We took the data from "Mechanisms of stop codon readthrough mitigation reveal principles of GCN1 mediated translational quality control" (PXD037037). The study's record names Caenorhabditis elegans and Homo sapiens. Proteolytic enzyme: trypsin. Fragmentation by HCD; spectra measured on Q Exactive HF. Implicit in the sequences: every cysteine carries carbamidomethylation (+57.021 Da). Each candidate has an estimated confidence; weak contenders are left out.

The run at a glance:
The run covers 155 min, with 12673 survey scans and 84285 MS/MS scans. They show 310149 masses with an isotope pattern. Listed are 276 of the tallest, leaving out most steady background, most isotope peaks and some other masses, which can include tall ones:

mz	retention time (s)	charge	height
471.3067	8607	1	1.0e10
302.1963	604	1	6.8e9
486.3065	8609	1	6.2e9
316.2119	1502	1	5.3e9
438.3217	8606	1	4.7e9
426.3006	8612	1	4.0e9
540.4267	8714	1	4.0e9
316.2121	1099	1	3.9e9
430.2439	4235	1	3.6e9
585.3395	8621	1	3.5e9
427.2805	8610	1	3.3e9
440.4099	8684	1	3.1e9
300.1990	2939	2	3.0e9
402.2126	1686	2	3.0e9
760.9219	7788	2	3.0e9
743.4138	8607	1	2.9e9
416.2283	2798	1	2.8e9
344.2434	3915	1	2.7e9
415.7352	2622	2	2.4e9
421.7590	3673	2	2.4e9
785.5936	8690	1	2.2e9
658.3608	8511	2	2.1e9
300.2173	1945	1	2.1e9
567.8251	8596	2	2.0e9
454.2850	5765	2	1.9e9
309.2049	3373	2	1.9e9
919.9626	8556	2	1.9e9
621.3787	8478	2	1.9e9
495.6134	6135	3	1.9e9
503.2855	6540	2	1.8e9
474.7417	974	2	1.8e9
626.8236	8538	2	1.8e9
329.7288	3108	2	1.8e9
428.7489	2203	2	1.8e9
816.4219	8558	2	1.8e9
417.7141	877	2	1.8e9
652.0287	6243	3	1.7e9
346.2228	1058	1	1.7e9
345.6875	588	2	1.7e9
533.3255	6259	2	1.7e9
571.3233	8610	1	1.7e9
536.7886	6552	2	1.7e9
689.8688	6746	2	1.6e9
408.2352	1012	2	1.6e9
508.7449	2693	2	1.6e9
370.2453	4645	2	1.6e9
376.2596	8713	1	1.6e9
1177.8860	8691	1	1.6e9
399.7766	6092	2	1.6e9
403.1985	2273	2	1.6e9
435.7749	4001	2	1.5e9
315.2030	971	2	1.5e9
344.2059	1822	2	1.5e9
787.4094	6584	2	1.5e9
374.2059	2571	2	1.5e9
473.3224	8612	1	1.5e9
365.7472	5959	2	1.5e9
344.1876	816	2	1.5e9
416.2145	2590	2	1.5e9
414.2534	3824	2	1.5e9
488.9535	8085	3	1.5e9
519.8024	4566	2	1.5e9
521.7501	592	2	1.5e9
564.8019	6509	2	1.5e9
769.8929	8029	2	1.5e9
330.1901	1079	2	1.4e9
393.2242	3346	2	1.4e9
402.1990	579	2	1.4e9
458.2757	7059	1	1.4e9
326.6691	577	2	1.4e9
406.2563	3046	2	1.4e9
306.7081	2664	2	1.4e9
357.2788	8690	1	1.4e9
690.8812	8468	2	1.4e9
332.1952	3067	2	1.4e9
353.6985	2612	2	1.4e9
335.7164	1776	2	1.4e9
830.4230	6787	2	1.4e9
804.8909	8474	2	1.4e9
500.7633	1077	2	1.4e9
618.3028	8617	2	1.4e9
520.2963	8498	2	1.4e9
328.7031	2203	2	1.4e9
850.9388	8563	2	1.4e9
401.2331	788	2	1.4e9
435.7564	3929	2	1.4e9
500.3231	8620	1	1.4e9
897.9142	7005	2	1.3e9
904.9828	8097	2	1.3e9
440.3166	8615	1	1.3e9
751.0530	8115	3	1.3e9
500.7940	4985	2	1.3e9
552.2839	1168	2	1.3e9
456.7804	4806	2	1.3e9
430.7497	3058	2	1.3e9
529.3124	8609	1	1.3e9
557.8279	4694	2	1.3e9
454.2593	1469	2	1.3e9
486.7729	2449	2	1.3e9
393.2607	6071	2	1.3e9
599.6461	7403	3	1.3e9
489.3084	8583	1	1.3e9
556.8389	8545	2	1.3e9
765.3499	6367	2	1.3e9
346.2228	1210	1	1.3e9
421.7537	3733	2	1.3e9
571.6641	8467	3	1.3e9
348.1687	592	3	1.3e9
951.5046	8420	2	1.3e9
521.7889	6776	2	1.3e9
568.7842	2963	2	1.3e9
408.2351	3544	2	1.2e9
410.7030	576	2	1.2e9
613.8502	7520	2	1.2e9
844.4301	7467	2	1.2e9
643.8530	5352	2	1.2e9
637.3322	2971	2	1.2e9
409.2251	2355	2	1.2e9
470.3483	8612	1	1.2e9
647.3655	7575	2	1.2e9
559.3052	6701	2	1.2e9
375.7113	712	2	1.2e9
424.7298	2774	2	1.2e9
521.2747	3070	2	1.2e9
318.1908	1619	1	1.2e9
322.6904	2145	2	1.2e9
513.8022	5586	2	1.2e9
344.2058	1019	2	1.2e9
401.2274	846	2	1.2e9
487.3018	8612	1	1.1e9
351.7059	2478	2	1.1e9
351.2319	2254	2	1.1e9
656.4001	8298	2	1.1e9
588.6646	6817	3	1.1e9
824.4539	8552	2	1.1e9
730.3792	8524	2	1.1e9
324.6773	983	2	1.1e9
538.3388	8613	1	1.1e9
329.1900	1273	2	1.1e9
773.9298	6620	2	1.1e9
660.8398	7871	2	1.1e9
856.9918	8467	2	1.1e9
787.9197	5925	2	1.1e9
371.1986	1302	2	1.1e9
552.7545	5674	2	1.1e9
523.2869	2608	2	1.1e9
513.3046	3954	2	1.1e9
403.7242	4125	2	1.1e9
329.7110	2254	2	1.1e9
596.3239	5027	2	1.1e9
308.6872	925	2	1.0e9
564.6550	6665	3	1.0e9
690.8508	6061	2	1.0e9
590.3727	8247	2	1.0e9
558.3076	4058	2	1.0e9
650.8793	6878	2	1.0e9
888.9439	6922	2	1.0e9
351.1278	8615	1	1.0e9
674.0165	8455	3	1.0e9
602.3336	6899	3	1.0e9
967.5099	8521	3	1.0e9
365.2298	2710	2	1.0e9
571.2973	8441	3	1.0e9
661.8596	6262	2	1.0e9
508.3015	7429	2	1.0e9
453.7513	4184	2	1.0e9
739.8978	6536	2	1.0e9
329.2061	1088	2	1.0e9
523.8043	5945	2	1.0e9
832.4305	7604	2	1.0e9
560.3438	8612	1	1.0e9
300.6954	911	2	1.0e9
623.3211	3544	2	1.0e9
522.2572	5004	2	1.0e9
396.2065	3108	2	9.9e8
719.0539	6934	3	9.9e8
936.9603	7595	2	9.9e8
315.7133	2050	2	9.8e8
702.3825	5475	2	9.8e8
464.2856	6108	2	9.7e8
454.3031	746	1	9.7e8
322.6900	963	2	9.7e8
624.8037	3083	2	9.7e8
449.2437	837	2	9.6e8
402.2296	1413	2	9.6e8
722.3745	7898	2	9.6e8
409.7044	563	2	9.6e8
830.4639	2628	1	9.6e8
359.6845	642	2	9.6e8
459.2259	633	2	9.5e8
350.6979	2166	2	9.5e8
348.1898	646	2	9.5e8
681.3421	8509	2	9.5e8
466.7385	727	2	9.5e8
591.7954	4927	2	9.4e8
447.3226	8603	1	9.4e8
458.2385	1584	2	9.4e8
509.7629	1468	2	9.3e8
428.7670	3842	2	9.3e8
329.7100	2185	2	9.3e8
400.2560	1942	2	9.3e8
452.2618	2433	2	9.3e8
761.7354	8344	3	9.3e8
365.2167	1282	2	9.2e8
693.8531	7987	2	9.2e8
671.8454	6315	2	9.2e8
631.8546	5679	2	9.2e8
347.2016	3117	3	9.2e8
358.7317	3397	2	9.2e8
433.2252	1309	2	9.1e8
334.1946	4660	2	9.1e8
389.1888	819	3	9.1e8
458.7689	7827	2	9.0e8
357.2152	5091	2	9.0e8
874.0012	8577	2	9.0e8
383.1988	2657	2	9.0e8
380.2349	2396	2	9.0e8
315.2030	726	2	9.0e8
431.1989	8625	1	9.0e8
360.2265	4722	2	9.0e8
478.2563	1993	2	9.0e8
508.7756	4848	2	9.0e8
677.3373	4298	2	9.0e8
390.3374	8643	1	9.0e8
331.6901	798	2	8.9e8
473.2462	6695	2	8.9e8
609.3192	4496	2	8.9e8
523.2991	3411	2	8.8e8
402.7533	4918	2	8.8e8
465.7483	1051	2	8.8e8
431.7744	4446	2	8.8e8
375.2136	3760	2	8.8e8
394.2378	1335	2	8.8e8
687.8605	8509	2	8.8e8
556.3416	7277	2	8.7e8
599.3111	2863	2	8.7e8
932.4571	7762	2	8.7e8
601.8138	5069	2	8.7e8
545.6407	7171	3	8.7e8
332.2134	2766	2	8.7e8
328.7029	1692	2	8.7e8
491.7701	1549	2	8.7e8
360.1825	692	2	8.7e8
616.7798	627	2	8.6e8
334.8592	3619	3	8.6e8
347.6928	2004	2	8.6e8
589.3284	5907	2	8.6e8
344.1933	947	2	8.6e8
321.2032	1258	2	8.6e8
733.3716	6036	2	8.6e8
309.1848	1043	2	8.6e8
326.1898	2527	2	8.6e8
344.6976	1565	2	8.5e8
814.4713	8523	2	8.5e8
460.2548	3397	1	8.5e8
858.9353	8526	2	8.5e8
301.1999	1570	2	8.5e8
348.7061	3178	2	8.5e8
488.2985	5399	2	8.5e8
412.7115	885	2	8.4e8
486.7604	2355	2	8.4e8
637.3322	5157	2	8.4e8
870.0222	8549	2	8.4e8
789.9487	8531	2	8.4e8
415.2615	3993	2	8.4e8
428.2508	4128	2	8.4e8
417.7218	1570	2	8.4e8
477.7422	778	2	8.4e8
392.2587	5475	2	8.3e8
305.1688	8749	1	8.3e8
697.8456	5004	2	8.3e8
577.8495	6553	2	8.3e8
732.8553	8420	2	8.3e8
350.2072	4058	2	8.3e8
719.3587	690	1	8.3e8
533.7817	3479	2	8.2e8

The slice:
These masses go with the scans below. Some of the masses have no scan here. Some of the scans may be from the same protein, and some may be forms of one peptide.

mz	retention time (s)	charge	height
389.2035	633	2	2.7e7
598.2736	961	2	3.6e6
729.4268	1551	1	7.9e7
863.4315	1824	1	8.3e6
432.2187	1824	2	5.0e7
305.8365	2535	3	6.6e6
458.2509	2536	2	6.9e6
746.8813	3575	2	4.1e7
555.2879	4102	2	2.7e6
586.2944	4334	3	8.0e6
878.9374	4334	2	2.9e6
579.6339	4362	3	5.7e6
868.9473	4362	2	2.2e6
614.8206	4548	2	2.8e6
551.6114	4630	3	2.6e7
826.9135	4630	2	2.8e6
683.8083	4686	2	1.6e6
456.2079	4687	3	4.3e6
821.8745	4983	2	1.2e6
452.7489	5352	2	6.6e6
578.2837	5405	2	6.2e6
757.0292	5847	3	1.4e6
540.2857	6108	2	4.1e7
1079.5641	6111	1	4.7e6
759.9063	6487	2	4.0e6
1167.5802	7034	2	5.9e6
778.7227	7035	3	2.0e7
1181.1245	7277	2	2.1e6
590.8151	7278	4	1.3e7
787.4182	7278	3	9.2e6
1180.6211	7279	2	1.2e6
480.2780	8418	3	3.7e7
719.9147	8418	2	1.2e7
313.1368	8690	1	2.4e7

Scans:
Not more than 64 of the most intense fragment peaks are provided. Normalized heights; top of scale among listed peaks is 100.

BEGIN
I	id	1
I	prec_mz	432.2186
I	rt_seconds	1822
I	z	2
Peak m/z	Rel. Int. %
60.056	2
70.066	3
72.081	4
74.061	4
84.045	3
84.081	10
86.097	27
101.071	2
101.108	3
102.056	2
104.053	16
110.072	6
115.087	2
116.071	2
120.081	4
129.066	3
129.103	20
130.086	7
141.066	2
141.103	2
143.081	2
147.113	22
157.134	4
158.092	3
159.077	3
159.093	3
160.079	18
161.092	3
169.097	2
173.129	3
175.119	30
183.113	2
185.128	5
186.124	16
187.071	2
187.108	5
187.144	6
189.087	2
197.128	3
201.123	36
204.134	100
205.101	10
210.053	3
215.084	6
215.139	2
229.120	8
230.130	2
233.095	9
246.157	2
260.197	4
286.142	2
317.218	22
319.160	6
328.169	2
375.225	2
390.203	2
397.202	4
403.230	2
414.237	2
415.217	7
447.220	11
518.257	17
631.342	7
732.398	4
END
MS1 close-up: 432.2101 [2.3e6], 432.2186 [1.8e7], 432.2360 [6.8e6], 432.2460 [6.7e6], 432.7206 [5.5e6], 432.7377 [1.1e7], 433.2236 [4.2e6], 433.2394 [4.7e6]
Potential peptides:
* MTIAGADGK | 99%
Fragment assignments:
imm. T	74.061
imm. K-NH3	84.081
imm. L/I	86.097
int AG-CO	101.071
imm. K	101.108
imm. M	104.053
int AG	129.066
y1-H2O	129.103
y1-NH3	130.086
y1	147.113
int IA-CO	157.134
int AD-CO	159.077
int IA	185.128
y2-H2O	186.124
int AD	187.071
y2-NH3	187.108
int TI-CO	187.144
int TI-H2O	197.128
y2	204.134
a2	205.101
b2-H2O	215.084
int TI	215.139
b2	233.095
y3	319.160
b3-H2O	328.169
y4	390.203
y5	447.220
y6	518.257
y7	631.342

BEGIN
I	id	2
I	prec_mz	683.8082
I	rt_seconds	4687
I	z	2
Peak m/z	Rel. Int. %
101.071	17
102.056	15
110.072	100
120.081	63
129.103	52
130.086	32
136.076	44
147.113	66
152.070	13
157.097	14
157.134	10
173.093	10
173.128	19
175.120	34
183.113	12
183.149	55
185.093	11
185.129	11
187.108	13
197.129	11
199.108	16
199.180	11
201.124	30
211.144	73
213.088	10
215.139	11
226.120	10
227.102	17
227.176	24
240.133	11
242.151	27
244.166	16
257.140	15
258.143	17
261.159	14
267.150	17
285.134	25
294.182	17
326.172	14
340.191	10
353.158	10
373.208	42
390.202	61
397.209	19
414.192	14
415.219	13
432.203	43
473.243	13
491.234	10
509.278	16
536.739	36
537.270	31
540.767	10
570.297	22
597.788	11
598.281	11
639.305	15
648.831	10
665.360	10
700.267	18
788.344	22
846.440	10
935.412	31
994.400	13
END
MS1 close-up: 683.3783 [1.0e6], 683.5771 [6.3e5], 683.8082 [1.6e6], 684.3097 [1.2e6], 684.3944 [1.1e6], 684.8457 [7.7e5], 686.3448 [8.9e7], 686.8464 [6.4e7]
Potential peptides:
* FFHFGDENPEK | 99%
Fragment assignments:
imm. E	102.056
imm. H	110.072
imm. F	120.081
y1-H2O	129.103
y1-NH3	130.086
y1	147.113
y2-H2O	258.143
a2	267.150
y3	373.208
b3-H2O	414.192
b3	432.203
y9(2+)	536.739
y5-H2O	598.281
y7	788.344
y8	935.412
b8	994.400

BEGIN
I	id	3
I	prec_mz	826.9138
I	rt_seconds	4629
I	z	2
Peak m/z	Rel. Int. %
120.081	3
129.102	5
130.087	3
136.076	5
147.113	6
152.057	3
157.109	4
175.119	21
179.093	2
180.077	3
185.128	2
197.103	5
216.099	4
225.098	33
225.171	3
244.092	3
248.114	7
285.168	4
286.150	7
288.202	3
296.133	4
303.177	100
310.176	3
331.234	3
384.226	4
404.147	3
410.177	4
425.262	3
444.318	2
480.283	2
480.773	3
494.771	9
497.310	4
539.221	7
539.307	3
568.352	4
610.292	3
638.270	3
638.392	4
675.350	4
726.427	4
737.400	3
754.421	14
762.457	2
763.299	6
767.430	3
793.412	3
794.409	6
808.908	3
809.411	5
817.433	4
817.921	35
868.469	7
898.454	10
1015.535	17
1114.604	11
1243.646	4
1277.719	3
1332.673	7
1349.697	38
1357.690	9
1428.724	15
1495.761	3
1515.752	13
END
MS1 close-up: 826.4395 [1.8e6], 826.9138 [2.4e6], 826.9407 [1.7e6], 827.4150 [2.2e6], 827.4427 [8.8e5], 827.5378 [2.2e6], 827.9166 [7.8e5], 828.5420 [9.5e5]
Potential peptides:
* HSANEVFTEVNHLR | 99%
Fragment assignments:
imm. F	120.081
y1-H2O	157.109
y1	175.119
a2	197.103
b2	225.098
y2	288.202
b3	296.133
b4	410.177
y3	425.262
b5	539.221
y4	539.307
y7	868.469
y8	1015.535
y9	1114.604
y10	1243.646
y11	1357.690
y12	1428.724
y13	1515.752

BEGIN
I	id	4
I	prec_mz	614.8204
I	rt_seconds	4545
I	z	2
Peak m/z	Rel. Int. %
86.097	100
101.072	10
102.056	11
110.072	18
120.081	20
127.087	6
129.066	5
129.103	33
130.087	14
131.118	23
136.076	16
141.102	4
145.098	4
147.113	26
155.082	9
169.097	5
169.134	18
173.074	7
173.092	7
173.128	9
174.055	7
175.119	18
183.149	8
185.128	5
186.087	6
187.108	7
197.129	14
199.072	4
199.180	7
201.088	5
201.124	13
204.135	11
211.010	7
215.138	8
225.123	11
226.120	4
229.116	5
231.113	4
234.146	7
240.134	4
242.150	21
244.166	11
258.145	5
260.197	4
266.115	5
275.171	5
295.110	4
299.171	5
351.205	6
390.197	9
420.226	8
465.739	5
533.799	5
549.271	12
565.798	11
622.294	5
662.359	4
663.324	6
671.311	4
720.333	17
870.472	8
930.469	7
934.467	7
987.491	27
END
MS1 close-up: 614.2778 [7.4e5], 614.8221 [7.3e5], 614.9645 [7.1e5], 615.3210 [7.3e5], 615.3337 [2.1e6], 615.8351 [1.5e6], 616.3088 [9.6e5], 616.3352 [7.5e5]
Potential peptides:
* IQGPIGNEWSK | 99%
Fragment assignments:
imm. L/I	86.097
imm. Q	101.072
imm. E	102.056
y1-H2O	129.103
y1-NH3	130.087
y1	147.113
b2-NH3	225.123
y2	234.146
b2	242.150
b3	299.171
y3	420.226
y8(2+)	465.739
y4	549.271
b7-H2O	662.359
y6	720.333
y8	930.469
y9	987.491

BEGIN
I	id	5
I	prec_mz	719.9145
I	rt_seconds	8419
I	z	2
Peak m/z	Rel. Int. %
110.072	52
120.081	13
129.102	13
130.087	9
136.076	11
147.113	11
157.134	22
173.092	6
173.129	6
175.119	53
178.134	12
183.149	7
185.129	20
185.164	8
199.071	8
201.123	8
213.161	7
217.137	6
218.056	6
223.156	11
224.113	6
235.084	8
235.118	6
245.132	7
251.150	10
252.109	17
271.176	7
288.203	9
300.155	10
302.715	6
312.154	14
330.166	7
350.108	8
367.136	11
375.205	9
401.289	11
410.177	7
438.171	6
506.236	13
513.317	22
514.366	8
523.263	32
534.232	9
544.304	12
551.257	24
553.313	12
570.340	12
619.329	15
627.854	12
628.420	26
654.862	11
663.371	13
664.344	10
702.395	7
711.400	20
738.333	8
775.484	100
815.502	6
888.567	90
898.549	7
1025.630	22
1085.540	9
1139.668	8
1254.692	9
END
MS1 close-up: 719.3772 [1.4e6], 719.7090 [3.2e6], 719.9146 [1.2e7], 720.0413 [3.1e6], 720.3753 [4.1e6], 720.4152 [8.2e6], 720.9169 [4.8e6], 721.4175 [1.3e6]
Potential peptides:
* LADNHLFNLLIR | 99%
Fragment assignments:
imm. H	110.072
imm. F	120.081
a2	157.134
y1	175.119
b2	185.129
int HL-CO	223.156
int NH-CO	224.113
int HL	251.150
int NH	252.109
y2-NH3	271.176
y2	288.203
b3	300.155
int DNH	367.136
int LFN	375.205
y3	401.289
int ADNH	438.171
y8(2+)	513.317
y4	514.366
a5	523.263
b5-NH3	534.232
b5	551.257
y9(2+)	570.340
y10(2+)	627.854
y5	628.420
y11-NH3(2+)	654.862
y11(2+)	663.371
b6	664.344
precursor-NH3(2+)	711.400
y6	775.484
y7	888.567
y8	1025.630
y9	1139.668
y10	1254.692

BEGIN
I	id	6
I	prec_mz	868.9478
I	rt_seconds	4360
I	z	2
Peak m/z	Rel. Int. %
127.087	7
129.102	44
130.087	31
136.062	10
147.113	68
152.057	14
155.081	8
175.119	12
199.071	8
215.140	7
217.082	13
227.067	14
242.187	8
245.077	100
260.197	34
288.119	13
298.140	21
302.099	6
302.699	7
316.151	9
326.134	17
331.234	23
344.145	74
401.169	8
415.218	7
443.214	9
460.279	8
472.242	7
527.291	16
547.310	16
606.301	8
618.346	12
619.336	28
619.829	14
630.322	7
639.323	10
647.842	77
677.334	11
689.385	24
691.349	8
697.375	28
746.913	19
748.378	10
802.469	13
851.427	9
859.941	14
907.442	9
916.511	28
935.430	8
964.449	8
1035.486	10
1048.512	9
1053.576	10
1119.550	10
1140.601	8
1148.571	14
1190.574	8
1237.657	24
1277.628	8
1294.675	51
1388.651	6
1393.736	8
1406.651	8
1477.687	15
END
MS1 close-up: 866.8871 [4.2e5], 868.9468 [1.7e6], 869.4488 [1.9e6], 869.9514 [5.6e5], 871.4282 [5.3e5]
Potential peptides:
* EDVVGPSHNIAASEALK | 99%
Fragment assignments:
int GP-CO	127.087
y1-H2O	129.102
y1-NH3	130.087
y1	147.113
int GP	155.081
a2	217.082
b2-H2O	227.067
y2-H2O	242.187
b2	245.077
y2	260.197
int ASE	288.119
a3	316.151
b3-H2O	326.134
y3	331.234
b3	344.145
a4	415.218
b4	443.214
y4	460.279
y10(2+)	527.291
y5	547.310
y6	618.346
y12(2+)	619.336
y13-NH3(2+)	639.323
y13(2+)	647.842
y7	689.385
y14(2+)	697.375
y15(2+)	746.913
y8	802.469
precursor-H2O(2+)	859.941
y9	916.511
b9	935.430
b10	1048.512
y10	1053.576
b11	1119.550
y11	1140.601
b12	1190.574
y12	1237.657
b13	1277.628
y13	1294.675
b14-H2O	1388.651
y14	1393.736
b14	1406.651
b15	1477.687

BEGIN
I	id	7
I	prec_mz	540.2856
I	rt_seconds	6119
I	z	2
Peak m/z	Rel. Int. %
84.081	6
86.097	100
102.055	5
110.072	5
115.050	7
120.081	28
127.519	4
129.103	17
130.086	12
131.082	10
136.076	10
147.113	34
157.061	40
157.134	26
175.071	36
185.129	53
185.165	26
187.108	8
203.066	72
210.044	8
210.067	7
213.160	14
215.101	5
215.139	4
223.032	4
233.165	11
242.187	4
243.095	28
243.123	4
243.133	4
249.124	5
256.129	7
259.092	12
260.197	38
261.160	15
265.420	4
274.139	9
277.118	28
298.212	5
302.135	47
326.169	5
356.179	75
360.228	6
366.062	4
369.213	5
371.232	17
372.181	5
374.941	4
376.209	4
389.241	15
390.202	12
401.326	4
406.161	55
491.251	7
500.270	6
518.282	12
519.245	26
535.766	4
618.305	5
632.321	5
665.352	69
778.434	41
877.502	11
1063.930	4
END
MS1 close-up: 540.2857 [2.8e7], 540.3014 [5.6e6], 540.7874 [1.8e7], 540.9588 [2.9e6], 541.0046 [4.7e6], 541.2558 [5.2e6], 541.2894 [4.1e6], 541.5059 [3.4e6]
Potential peptides:
* SDVIFEEIK | 99%
Fragment assignments:
imm. K-NH3	84.081
imm. L/I	86.097
imm. E	102.055
imm. F	120.081
y1-H2O	129.103
y1-NH3	130.086
y1	147.113
a2	175.071
int VI-CO	185.165
int DV-CO	187.108
b2	203.066
int VI	213.160
int DV	215.101
int EI-CO	215.139
int IF-CO	233.165
y2-H2O	242.187
int EI	243.133
int FE-CO	249.124
int EE	259.092
y2	260.197
int IF	261.160
a3	274.139
int FE	277.118
b3	302.135
int VIF	360.228
y3-H2O	371.232
y3	389.241
int IFE	390.202
int FEE	406.161
y4-H2O	500.270
y4	518.282
int IFEE	519.245
y5	665.352
y6	778.434
y7	877.502

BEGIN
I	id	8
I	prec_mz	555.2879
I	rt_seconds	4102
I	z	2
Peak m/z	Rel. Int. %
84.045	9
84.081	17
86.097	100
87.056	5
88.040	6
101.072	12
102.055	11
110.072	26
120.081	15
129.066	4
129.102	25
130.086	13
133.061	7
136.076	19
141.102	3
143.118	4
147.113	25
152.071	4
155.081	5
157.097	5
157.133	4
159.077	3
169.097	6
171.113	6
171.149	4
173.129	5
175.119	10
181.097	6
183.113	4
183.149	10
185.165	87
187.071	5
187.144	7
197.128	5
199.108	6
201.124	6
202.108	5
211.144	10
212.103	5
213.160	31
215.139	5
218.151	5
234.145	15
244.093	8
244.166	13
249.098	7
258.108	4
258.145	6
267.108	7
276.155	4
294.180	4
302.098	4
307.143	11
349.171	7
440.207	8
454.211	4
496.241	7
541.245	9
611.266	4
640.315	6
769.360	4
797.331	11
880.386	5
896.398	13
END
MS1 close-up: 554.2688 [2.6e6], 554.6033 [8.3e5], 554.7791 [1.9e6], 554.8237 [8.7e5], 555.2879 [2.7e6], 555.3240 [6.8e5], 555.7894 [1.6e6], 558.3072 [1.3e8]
Potential peptides:
* LVQEVSFCK | 99%
Fragment assignments:
imm. E-H2O	84.045
imm. K-NH3	84.081
imm. L/I	86.097
imm. Q	101.072
imm. E	102.055
imm. F	120.081
y1-H2O	129.102
y1-NH3	130.086
y1	147.113
a2	185.165
b2	213.160
int QE	258.108
y2	307.143
y7-H2O(2+)	440.207
y3	454.211
y4	541.245
y5	640.315
y6	769.360
y7-NH3	880.386
Looks chimeric with: IVVGEDFDSK, charge 2, m/z 554.78; its peaks: y2 234.145, y3 349.171, y4 496.241, y5 611.266, y7 797.331, y8 896.398

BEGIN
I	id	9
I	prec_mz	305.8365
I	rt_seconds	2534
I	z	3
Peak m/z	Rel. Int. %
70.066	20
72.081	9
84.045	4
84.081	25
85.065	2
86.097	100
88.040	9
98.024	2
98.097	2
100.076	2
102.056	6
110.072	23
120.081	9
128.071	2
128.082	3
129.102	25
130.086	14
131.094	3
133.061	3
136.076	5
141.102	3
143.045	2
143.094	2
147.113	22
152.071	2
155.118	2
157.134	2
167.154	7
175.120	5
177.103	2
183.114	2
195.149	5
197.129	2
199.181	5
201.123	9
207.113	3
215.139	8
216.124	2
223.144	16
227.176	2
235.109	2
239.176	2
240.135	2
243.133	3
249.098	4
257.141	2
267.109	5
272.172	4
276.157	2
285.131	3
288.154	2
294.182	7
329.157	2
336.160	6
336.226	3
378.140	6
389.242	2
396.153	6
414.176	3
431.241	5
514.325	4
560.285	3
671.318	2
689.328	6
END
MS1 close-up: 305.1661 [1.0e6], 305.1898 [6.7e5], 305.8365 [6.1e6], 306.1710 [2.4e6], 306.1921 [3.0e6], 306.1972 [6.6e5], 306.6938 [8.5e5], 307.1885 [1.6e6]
Potential peptides:
* LLEEHFK | 98%
Fragment assignments:
imm. E-H2O	84.045
imm. K-NH3	84.081
imm. L/I	86.097
imm. E	102.056
imm. H	110.072
imm. F	120.081
y1-H2O	129.102
y1-NH3	130.086
y1	147.113
a2	199.181
int LE-CO	215.139
y3(2+)	216.124
b2	227.176
int LE	243.133
int EH-H2O	249.098
int EH	267.109
y2	294.182
y5-H2O(2+)	336.160
int EEH-H2O	378.140
int EEH	396.153
int EHF	414.176
y3	431.241
y4	560.285
y5-H2O	671.318
y5	689.328

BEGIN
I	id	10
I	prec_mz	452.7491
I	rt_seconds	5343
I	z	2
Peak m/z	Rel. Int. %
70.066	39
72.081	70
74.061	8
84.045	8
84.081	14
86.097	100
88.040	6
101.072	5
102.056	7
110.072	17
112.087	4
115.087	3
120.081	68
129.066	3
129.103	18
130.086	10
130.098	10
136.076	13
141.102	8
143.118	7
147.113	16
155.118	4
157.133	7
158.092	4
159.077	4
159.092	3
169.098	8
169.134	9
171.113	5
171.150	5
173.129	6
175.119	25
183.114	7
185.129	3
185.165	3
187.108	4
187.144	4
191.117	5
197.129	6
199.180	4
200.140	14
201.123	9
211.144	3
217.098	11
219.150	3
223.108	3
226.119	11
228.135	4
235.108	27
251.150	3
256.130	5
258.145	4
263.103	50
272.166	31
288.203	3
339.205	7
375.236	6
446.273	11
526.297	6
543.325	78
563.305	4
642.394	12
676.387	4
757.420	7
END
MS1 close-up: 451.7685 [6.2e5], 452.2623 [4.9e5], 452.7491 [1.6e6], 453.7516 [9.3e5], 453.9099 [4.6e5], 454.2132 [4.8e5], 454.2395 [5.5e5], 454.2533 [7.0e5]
Potential peptides:
* FDVPASLR | 99%
Fragment assignments:
imm. P	70.066
imm. V	72.081
imm. L/I	86.097
imm. D	88.040
imm. R-NH3	112.087
imm. F	120.081
int PA-CO	141.102
y1-NH3	158.092
int AS	159.077
int PA	169.098
int VP-CO	169.134
int SL-CO	173.129
y1	175.119
int SL-H2O	183.114
int VP	197.129
int SL	201.123
a2	235.108
int PAS	256.130
b2	263.103
y5(2+)	272.166
y2	288.203
y3	375.236
y4	446.273
y5-NH3	526.297
y5	543.325
y6	642.394
y7	757.420

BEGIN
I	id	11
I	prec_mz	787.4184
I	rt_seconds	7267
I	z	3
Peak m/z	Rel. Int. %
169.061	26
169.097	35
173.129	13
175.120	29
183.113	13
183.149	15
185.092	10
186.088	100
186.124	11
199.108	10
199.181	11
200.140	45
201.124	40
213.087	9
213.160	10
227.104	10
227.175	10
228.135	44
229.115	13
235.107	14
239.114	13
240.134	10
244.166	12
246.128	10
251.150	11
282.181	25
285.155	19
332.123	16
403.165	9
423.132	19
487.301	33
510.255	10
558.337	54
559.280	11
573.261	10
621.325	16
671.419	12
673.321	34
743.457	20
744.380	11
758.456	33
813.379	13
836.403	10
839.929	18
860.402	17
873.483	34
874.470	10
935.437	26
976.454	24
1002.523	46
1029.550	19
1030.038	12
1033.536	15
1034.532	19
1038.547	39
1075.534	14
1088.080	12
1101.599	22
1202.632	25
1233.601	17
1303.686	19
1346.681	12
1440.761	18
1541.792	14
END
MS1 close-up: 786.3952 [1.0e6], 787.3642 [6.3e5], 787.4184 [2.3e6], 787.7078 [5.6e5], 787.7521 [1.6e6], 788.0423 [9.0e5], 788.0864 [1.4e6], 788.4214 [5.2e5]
Potential peptides:
* ANVGNLLHTHTTVEDSLAGLAAR | 99%
Fragment assignments:
b2-NH3	169.061
int TV-CO	173.129
y1	175.120
int TV-H2O	183.113
b2	186.088
int LL-CO	199.181
int NL-CO	200.140
int TV	201.124
int LL	227.175
int NL	228.135
int HT	239.114
int LH	251.150
b3	285.155
y5	487.301
y6	558.337
b12-H2O(2+)	621.325
y7	671.419
b14(2+)	744.380
y8	758.456
b16-H2O(2+)	836.403
y16(2+)	839.929
y9	873.483
y10	1002.523
y20-H2O(2+)	1029.550
y20-NH3(2+)	1030.038
y20(2+)	1038.547
y21(2+)	1088.080
y11	1101.599
y12	1202.632
y13	1303.686
y14	1440.761
y15	1541.792

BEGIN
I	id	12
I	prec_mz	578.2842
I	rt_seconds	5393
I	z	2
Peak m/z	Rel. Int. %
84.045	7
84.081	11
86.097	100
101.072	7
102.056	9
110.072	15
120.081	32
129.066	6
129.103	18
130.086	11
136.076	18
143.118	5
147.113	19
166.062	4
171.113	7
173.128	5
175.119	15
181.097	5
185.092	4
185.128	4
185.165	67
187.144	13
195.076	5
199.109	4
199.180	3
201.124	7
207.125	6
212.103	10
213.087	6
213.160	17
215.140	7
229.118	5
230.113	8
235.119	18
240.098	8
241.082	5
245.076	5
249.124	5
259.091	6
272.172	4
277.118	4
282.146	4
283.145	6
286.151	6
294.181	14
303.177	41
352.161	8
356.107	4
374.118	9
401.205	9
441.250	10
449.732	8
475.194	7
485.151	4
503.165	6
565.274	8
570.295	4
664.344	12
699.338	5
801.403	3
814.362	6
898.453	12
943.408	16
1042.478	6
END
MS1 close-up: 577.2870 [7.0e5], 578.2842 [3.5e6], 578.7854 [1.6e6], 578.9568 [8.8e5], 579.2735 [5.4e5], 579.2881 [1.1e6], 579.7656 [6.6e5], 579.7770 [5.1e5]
Potential peptides:
* IVEDEEFFK | 99%
Fragment assignments:
imm. E-H2O	84.045
imm. K-NH3	84.081
imm. L/I	86.097
imm. E	102.056
imm. F	120.081
y1-H2O	129.103
y1-NH3	130.086
y1	147.113
a2	185.165
int VE-CO	201.124
b2	213.160
int VE	229.118
int EE-H2O	241.082
int ED	245.076
int EF-CO	249.124
int EE	259.091
int EF	277.118
y2	294.181
int EDE-H2O	356.107
int EDE	374.118
y3	441.250
int EDEE	503.165
y4	570.295
y5	699.338
y6	814.362
y7	943.408
y8	1042.478

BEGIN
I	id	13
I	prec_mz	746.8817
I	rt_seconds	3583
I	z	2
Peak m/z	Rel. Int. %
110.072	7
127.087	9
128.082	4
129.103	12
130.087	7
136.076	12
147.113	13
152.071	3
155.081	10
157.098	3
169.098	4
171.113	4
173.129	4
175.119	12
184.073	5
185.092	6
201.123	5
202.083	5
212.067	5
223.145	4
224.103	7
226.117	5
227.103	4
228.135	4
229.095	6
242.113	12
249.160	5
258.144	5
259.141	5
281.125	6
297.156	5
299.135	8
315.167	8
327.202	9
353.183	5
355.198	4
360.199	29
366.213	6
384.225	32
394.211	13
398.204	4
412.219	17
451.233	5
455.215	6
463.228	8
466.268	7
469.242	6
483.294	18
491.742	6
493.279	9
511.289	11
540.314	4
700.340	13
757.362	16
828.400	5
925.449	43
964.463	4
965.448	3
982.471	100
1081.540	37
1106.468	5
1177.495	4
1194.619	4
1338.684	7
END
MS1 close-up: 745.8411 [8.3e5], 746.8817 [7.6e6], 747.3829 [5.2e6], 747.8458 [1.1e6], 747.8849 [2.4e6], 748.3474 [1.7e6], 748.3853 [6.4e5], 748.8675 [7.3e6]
Potential peptides:
* GPSGLVGPAGPAGDQGR | 99%
Fragment assignments:
a2	127.087
int VG-CO	129.103
b2	155.081
int VG	157.098
int PA	169.098
int GL	171.113
y1	175.119
int PS	185.092
b3-H2O	224.103
int GPA	226.117
b3	242.113
int SGL	258.144
b4-H2O	281.125
int AGPA	297.156
b4	299.135
int GLVG	327.202
int PSGL	355.198
y3	360.199
a5	384.225
b5-H2O	394.211
b5	412.219
int PAGPAG	451.233
y10(2+)	463.228
a6	483.294
y11(2+)	491.742
b6-H2O	493.279
b6	511.289
y7	700.340
y8	757.362
y9	828.400
y10	925.449
y11-H2O	964.463
y11-NH3	965.448
y11	982.471
y12	1081.540
y13	1194.619
y15	1338.684

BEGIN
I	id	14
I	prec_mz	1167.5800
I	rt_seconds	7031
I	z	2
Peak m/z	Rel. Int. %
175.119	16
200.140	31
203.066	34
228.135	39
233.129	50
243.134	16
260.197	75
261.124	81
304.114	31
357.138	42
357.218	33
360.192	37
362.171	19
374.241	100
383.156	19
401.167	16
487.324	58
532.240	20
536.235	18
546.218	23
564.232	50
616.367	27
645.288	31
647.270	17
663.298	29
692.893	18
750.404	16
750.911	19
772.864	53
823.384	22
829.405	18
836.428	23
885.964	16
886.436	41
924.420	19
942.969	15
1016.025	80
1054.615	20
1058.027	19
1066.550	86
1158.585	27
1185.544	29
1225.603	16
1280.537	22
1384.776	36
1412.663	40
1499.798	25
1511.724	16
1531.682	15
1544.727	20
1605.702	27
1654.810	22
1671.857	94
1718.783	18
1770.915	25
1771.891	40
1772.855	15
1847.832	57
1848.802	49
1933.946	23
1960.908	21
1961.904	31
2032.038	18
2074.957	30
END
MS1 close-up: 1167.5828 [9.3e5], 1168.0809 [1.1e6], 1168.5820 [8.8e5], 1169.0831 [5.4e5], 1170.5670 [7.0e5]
Potential peptides:
* SDTPYVGDDSSRPVEIEINIK | 99%
Fragment assignments:
int IN-CO	200.140
b2	203.066
int IN	228.135
int PY-CO	233.129
int EI	243.134
y2	260.197
int PY	261.124
b3	304.114
y3-NH3	357.218
int PYV	360.192
int TPY	362.171
y3	374.241
b4-H2O	383.156
b4	401.167
y4	487.324
int PYVGD	532.240
a5	536.235
b5-H2O	546.218
b5	564.232
y5	616.367
b6-H2O	645.288
int PYVGDD	647.270
b6	663.298
y12(2+)	692.893
y13(2+)	750.404
y13(2+) isotope	750.911
y15(2+)	836.428
y16(2+)	885.964
b17(2+)	924.420
y18(2+)	1016.025
y9	1054.615
y19-NH3(2+)	1058.027
y19(2+)	1066.550
b12	1280.537
y12	1384.776
y13	1499.798
b15	1605.702
y15-NH3	1654.810
y15	1671.857
b16	1718.783
y16	1770.915
b17	1847.832
b18	1960.908
b18 isotope	1961.904
b19	2074.957

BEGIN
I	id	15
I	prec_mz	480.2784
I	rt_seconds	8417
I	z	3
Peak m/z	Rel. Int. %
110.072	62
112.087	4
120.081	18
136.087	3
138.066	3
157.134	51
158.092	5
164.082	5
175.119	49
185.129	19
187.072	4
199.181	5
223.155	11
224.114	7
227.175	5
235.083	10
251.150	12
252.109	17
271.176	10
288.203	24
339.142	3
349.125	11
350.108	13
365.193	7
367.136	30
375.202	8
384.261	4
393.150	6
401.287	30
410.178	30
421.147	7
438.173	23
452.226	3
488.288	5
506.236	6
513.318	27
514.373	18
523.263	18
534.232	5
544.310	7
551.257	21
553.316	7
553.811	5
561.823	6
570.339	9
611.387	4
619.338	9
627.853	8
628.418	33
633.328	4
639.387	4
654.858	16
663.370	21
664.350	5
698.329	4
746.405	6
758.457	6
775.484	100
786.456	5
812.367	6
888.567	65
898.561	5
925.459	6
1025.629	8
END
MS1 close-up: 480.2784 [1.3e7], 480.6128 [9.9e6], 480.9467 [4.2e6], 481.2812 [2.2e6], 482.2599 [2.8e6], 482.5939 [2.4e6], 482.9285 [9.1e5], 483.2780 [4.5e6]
The same neutral mass as scan 5, in a different charge state and at about the same time. Shared peaks include that scan's y5, y6, y7, y8, y8(2+), y9(2+), y10(2+) and y11(2+).
Potential peptides:
* LADNHLFNLLIR | 99%
Fragment assignments:
imm. H	110.072
imm. R-NH3	112.087
imm. F	120.081
a2	157.134
y1-NH3	158.092
y1	175.119
b2	185.129
int AD	187.072
int LL-CO	199.181
int HL-CO	223.155
int NH-CO	224.114
int LL	227.175
int HL	251.150
int NH	252.109
y2-NH3	271.176
y2	288.203
int NHL	365.193
int DNH	367.136
int LFN	375.202
y3-NH3	384.261
y3	401.287
int ADNH	438.173
int LFNL	488.288
y8(2+)	513.318
y4	514.373
a5	523.263
b5-NH3	534.232
b5	551.257
y9-NH3(2+)	561.823
y9(2+)	570.339
y5-NH3	611.387
y10-NH3(2+)	619.338
y10(2+)	627.853
y5	628.418
y11-NH3(2+)	654.858
y11(2+)	663.370
y6-NH3	758.457
y6	775.484
y7	888.567
b8	925.459
y8	1025.629

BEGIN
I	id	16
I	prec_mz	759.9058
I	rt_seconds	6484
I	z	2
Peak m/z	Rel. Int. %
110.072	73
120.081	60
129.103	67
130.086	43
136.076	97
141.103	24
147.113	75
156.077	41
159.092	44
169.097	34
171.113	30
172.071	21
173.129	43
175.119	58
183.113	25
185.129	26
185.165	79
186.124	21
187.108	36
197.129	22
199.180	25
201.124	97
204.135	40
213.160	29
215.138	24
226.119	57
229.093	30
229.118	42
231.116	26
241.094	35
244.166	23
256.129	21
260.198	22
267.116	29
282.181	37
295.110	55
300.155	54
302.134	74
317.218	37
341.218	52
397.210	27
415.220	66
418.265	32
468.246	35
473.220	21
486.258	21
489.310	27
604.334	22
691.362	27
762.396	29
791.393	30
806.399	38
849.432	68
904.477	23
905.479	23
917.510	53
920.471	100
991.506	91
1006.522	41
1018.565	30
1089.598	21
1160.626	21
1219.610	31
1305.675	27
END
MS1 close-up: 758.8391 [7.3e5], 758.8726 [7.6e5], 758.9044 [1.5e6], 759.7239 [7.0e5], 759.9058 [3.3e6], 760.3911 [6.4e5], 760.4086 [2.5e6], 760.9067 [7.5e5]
Potential peptides:
* ISVDLAASASDATLGK | 99%
Fragment assignments:
y1-H2O	129.103
y1-NH3	130.086
y1	147.113
a2	173.129
b2-H2O	183.113
y2-H2O	186.124
y2-NH3	187.108
b2	201.124
y2	204.135
b3-H2O	282.181
int DLA	300.155
int SVD	302.134
y3	317.218
b4-H2O	397.210
b4	415.220
y4	418.265
y5	489.310
y6	604.334
y7	691.362
y8	762.396
y9	849.432
y10	920.471
y11	991.506
y13	1219.610

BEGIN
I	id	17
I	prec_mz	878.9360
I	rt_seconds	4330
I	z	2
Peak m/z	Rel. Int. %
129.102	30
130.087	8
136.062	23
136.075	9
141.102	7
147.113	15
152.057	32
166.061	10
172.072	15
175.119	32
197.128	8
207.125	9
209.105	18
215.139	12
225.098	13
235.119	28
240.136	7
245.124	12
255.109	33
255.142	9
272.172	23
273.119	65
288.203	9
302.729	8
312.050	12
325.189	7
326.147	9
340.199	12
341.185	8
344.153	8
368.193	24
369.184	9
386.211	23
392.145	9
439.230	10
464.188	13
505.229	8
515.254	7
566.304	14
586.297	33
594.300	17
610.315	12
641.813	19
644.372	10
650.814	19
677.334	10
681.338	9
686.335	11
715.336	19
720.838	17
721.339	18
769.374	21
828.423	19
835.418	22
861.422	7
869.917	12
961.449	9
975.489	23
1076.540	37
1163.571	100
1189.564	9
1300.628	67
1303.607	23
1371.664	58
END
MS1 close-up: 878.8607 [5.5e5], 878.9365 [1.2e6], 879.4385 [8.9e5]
Potential peptides:
* GNTIAHSTFLEAENPR | 99%
Fragment assignments:
b2	172.072
y1	175.119
int TI-H2O	197.128
int AH	209.105
int TI	215.139
int HS	225.098
a3	245.124
b3-H2O	255.109
y2-NH3	255.142
y2	272.172
b3	273.119
int HST	326.147
b4-H2O	368.193
y3	386.211
b5-H2O	439.230
y4	515.254
a6	566.304
y5	586.297
b6	594.300
y11-H2O(2+)	641.813
y11(2+)	650.814
b13-H2O(2+)	677.334
b7	681.338
b13(2+)	686.335
y6	715.336
y7	828.423
y8	975.489
y9	1076.540
y10	1163.571
y11	1300.628
b13	1371.664

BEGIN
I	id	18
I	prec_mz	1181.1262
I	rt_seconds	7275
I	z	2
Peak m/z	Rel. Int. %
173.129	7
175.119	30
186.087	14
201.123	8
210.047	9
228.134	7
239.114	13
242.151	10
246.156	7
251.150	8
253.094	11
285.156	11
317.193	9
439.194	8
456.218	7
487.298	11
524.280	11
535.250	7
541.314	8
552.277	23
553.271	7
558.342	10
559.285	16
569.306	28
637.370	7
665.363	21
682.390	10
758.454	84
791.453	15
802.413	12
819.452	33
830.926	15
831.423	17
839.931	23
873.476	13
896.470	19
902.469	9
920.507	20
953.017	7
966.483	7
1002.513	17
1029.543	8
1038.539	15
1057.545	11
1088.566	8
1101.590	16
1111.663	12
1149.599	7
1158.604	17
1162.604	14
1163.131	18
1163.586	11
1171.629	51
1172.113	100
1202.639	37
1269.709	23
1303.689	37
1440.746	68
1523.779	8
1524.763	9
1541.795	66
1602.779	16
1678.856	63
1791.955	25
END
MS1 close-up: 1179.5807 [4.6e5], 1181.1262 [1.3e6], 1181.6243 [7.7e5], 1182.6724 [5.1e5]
Potential peptides:
* ANVGNLLHTHTTVEDSLAGLAAR with an M+1 precursor | 99%
Fragment assignments:
int TV-CO	173.129
y1	175.119
b2	186.087
int TV	201.123
int NL	228.134
int HT	239.114
int LAG	242.151
y2	246.156
int LH	251.150
b3	285.156
y3	317.193
b5-NH3	439.194
b5	456.218
y5	487.298
y6-NH3	541.314
b6-NH3	552.277
y6	558.342
b6	569.306
b7-NH3	665.363
b7	682.390
y8	758.454
a8	791.453
b8	819.452
y16-H2O(2+)	830.926
y16-NH3(2+)	831.423
y16(2+)	839.931
y9	873.476
y17(2+)	896.470
y18(2+)	953.017
y10	1002.513
y20-H2O(2+)	1029.543
y20(2+)	1038.539
b10	1057.545
y11	1101.590
b11	1158.604
precursor-NH3(2+)	1172.113
y12	1202.639
y13	1303.689
y14	1440.746
y15-H2O	1523.779
y15-NH3	1524.763
y15	1541.795
b15	1602.779
y16	1678.856
y17	1791.955

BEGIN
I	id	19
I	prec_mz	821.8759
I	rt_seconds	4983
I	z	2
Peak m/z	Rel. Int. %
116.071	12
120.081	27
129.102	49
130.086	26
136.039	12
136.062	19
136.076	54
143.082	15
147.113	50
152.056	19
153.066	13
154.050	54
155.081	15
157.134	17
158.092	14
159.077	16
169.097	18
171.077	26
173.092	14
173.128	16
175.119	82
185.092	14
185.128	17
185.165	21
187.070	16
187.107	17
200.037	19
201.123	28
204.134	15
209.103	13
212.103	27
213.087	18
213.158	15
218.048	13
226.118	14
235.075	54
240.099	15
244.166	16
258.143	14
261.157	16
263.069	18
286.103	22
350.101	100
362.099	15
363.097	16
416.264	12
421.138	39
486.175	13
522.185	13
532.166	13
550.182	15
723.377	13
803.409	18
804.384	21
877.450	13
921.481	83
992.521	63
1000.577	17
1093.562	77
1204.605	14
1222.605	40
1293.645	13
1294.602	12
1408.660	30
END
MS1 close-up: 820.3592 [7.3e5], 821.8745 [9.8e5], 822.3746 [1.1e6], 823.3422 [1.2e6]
Potential peptides:
* SM[Oxidation]DAETATPGGSLFSR | 99%
Fragment assignments:
imm. F	120.081
int PG	155.081
y1-NH3	158.092
int DA-CO	159.077
b2-CH4SO	171.077
int TA	173.092
int SL-CO	173.128
y1	175.119
int DA	187.070
int SL	201.123
int PGG	212.103
b2	235.075
int GSL	258.143
int M[Oxidation]D	263.069
b3-CH4SO	286.103
b3	350.101
b4	421.138
a5	522.185
b5-H2O	532.166
b5	550.182
y7	723.377
y8-NH3	803.409
y9	921.481
y10	992.521
y11	1093.562
y12-H2O	1204.605
y12	1222.605
y13	1293.645
y14	1408.660

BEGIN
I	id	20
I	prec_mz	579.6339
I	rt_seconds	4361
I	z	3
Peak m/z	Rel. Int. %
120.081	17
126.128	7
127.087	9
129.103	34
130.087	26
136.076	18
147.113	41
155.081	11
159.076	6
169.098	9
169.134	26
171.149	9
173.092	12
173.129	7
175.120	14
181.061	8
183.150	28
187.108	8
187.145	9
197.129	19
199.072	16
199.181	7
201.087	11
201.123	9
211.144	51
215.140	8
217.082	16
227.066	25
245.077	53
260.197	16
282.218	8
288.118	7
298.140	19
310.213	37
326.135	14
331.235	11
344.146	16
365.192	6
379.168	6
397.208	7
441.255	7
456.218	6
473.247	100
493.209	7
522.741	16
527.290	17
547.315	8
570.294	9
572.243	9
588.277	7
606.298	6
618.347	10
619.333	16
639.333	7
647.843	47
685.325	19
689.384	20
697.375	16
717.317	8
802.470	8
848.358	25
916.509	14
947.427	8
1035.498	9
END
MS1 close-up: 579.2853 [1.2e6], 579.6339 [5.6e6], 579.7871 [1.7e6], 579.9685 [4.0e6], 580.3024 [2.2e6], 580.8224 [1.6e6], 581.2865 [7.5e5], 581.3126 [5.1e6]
The same neutral mass as scan 6, in a different charge state and at about the same time. Recurring here: scan 6's y6, y7, y8, y9, y10(2+), y12(2+), y13(2+) and y14(2+).
Potential peptides:
* EDVVGPSHNIAASEALK | 99%
Fragment assignments:
y1-H2O	129.103
y1-NH3	130.087
y1	147.113
a2	217.082
b2-H2O	227.066
b2	245.077
y2	260.197
int ASE	288.118
b3-H2O	326.135
y3	331.235
b3	344.146
int HNI	365.192
y10(2+)	527.290
y5	547.315
y6	618.347
y12(2+)	619.333
y13-NH3(2+)	639.333
y13(2+)	647.843
y7	689.384
y14(2+)	697.375
y8	802.470
y9	916.509

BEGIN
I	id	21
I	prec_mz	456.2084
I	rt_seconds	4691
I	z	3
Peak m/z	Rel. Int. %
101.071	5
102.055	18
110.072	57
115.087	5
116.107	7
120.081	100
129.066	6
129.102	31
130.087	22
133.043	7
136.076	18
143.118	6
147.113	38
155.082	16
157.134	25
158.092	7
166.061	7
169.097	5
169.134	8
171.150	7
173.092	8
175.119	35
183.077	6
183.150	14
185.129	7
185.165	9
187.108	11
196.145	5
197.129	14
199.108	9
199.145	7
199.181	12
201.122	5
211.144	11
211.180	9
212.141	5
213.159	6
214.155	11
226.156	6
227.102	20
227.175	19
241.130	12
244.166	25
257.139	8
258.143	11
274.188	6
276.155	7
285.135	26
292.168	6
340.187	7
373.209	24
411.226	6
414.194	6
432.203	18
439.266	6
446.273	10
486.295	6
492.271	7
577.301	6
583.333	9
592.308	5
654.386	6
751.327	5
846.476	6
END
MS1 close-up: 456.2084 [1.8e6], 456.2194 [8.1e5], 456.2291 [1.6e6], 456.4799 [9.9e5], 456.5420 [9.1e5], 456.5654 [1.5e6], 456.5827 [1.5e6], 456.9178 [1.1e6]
The same neutral mass as scan 2, in a different charge state and at about the same time. Shared peaks include scan 2's b3, y1 and y3.
Potential peptides:
* FFHFGDENPEK | 99%
Fragment assignments:
imm. E	102.055
imm. H	110.072
imm. F	120.081
y1-H2O	129.102
y1-NH3	130.087
y1	147.113
y3(2+)	187.108
y2-H2O	258.143
y2	276.155
y3	373.209
b3-H2O	414.194
b3	432.203
b6	751.327

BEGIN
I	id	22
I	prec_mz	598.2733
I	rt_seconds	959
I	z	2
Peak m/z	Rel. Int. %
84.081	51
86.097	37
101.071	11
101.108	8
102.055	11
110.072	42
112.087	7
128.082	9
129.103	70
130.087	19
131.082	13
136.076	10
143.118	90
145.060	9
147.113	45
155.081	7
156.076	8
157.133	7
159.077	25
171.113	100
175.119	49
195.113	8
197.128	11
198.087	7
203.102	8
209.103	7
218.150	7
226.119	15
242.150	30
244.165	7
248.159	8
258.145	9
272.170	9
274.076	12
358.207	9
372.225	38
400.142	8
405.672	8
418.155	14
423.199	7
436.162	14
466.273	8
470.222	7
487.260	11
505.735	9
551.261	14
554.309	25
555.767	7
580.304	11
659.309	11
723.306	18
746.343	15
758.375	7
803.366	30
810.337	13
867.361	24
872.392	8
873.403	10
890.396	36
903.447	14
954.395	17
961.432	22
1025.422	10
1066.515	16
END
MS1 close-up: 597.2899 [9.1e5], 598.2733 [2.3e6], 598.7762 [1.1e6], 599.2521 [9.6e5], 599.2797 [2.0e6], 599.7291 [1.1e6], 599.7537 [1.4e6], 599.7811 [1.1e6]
Potential peptides:
* GLASGSGDQTM[Oxidation]R | 99%
Fragment assignments:
imm. L/I	86.097
imm. Q	101.071
imm. R-NH3	112.087
a2	143.118
b2	171.113
y1	175.119
b3	242.150
y7(2+)	405.672
y3	423.199
y4-CH4SO	487.260
y4	551.261
y6-CH4SO	659.309
y6	723.306
y7-CH4SO	746.343
y8-CH4SO	803.366
y7	810.337
y8	867.361
y9-CH4SO	890.396
y9	954.395
y10-CH4SO	961.432
y10	1025.422

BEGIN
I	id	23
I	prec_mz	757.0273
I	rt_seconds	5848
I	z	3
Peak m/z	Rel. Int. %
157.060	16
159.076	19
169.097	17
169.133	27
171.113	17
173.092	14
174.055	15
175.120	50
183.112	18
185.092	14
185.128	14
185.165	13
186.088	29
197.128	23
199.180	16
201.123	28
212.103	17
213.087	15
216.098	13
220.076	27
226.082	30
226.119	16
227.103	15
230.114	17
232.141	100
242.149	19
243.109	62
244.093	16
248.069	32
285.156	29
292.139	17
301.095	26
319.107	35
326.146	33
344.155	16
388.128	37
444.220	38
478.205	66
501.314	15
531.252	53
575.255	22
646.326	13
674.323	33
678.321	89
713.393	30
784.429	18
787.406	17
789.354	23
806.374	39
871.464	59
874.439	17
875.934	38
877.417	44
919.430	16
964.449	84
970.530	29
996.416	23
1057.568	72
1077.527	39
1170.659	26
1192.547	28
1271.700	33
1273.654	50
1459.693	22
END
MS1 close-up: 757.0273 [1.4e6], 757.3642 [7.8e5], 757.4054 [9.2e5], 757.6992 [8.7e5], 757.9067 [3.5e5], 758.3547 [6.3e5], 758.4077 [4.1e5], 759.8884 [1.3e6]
Potential peptides:
* CSASIPGHGEPVISAQFSPDGR | 99%
Fragment assignments:
int SA	159.076
int PV-CO	169.133
y1	175.120
int SI-H2O	183.112
int SP	185.092
int PV	197.128
int SI	201.123
int PD	213.087
a2	220.076
int EP	227.103
y2	232.141
b2	248.069
int PGH	292.139
b3-H2O	301.095
b3	319.107
b4-H2O	388.128
y4	444.220
int PGHGE	478.205
y5	531.252
int PGHGEP	575.255
y6	678.321
y7-NH3	789.354
y7	806.374
y17(2+)	875.934
y8	877.417
y9	964.449
b10	996.416
y10	1077.527
b12	1192.547
y12	1273.654
Looks chimeric with: NQTLSVSAPDLAAAR, charge 2, m/z 757.41; its peaks: b2 243.109, b3 344.155, y5 501.314, y7 713.393, y8 784.429, y9 871.464, y10 970.530, y11 1057.568, y13 1271.700

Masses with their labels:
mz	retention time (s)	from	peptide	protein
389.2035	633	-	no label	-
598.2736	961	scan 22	GLASGSGDQTM[Oxidation]R	gldi-1
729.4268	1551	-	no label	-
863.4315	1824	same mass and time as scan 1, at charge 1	MTIAGADGK	nlt-1
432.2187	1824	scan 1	MTIAGADGK	nlt-1
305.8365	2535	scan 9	LLEEHFK	Armadillo-type protein (H2KMK6)
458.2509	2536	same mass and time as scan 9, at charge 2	LLEEHFK	Armadillo-type protein (H2KMK6)
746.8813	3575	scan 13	GPSGLVGPAGPAGDQGR	col-8
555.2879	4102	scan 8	LVQEVSFCK	col-98
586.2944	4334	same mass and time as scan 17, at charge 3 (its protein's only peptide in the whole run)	GNTIAHSTFLEAENPR	F09G8.7 (rests on one peptide)
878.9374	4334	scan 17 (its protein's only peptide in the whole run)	GNTIAHSTFLEAENPR	F09G8.7 (rests on one peptide)
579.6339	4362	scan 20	EDVVGPSHNIAASEALK	tpp-2
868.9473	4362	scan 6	EDVVGPSHNIAASEALK	tpp-2
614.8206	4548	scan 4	IQGPIGNEWSK	tpp-2
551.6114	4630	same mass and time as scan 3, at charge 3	HSANEVFTEVNHLR	col-98
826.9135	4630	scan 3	HSANEVFTEVNHLR	col-98
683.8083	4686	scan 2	FFHFGDENPEK	Armadillo-type protein (H2KMK6)
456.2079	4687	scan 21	FFHFGDENPEK	Armadillo-type protein (H2KMK6)
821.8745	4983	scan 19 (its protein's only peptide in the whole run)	SM[Oxidation]DAETATPGGSLFSR	SLC41A/MgtE integral membrane domain-containing protein (O45182) (rests on one peptide)
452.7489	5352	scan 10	FDVPASLR	tpp-2
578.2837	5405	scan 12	IVEDEEFFK	Apolipoprotein L3-like (Q8WQF7)
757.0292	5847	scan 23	CSASIPGHGEPVISAQFSPDGR	gldi-1
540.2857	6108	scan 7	SDVIFEEIK	nlt-1
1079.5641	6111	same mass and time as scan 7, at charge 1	SDVIFEEIK	nlt-1
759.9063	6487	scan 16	ISVDLAASASDATLGK	tpp-2
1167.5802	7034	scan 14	SDTPYVGDDSSRPVEIEINIK	nlt-1
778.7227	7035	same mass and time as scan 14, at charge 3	SDTPYVGDDSSRPVEIEINIK	nlt-1
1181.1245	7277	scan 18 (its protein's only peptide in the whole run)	ANVGNLLHTHTTVEDSLAGLAAR with an M+1 precursor	ZK1236.5 (rests on one peptide)
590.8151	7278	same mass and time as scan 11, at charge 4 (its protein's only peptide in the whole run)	ANVGNLLHTHTTVEDSLAGLAAR	ZK1236.5 (rests on one peptide)
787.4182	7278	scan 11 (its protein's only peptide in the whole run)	ANVGNLLHTHTTVEDSLAGLAAR	ZK1236.5 (rests on one peptide)
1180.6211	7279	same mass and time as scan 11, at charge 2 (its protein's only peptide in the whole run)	ANVGNLLHTHTTVEDSLAGLAAR	ZK1236.5 (rests on one peptide)
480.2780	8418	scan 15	LADNHLFNLLIR	cdr-2
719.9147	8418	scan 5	LADNHLFNLLIR	cdr-2
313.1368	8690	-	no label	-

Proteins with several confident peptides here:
- Scans 1, 7 and 14: 3 peptides of Non-specific lipid-transfer protein-like 1 (nlt-1, Q23655). These scans cover residues 5-13, 32-40 and 50-70 of its 118 residues.
- Scans 2, 9 and 21: 2 peptides of Armadillo-type protein (CELE_Y38E10A.22, H2KMK6). These scans cover residues 69-79 and 303-309 of its 428 residues.
- Scans 3 and 8: 2 peptides of Nematode cuticle collagen N-terminal domain-containing protein (col-98, O17805). These scans cover residues 46-68 of its 305 residues.
- Scans 4, 6, 10, 16 and 20: 4 peptides of Tripeptidyl-peptidase 2 (tpp-2, Q09541). These scans cover residues 184-200, 764-774, 974-989 and 1225-1232 of its 1374 residues.
- Scans 22 and 23: 2 peptides of NLE domain-containing protein (gldi-1, Q9TYV3). These scans cover residues 97-130 of its 473 residues.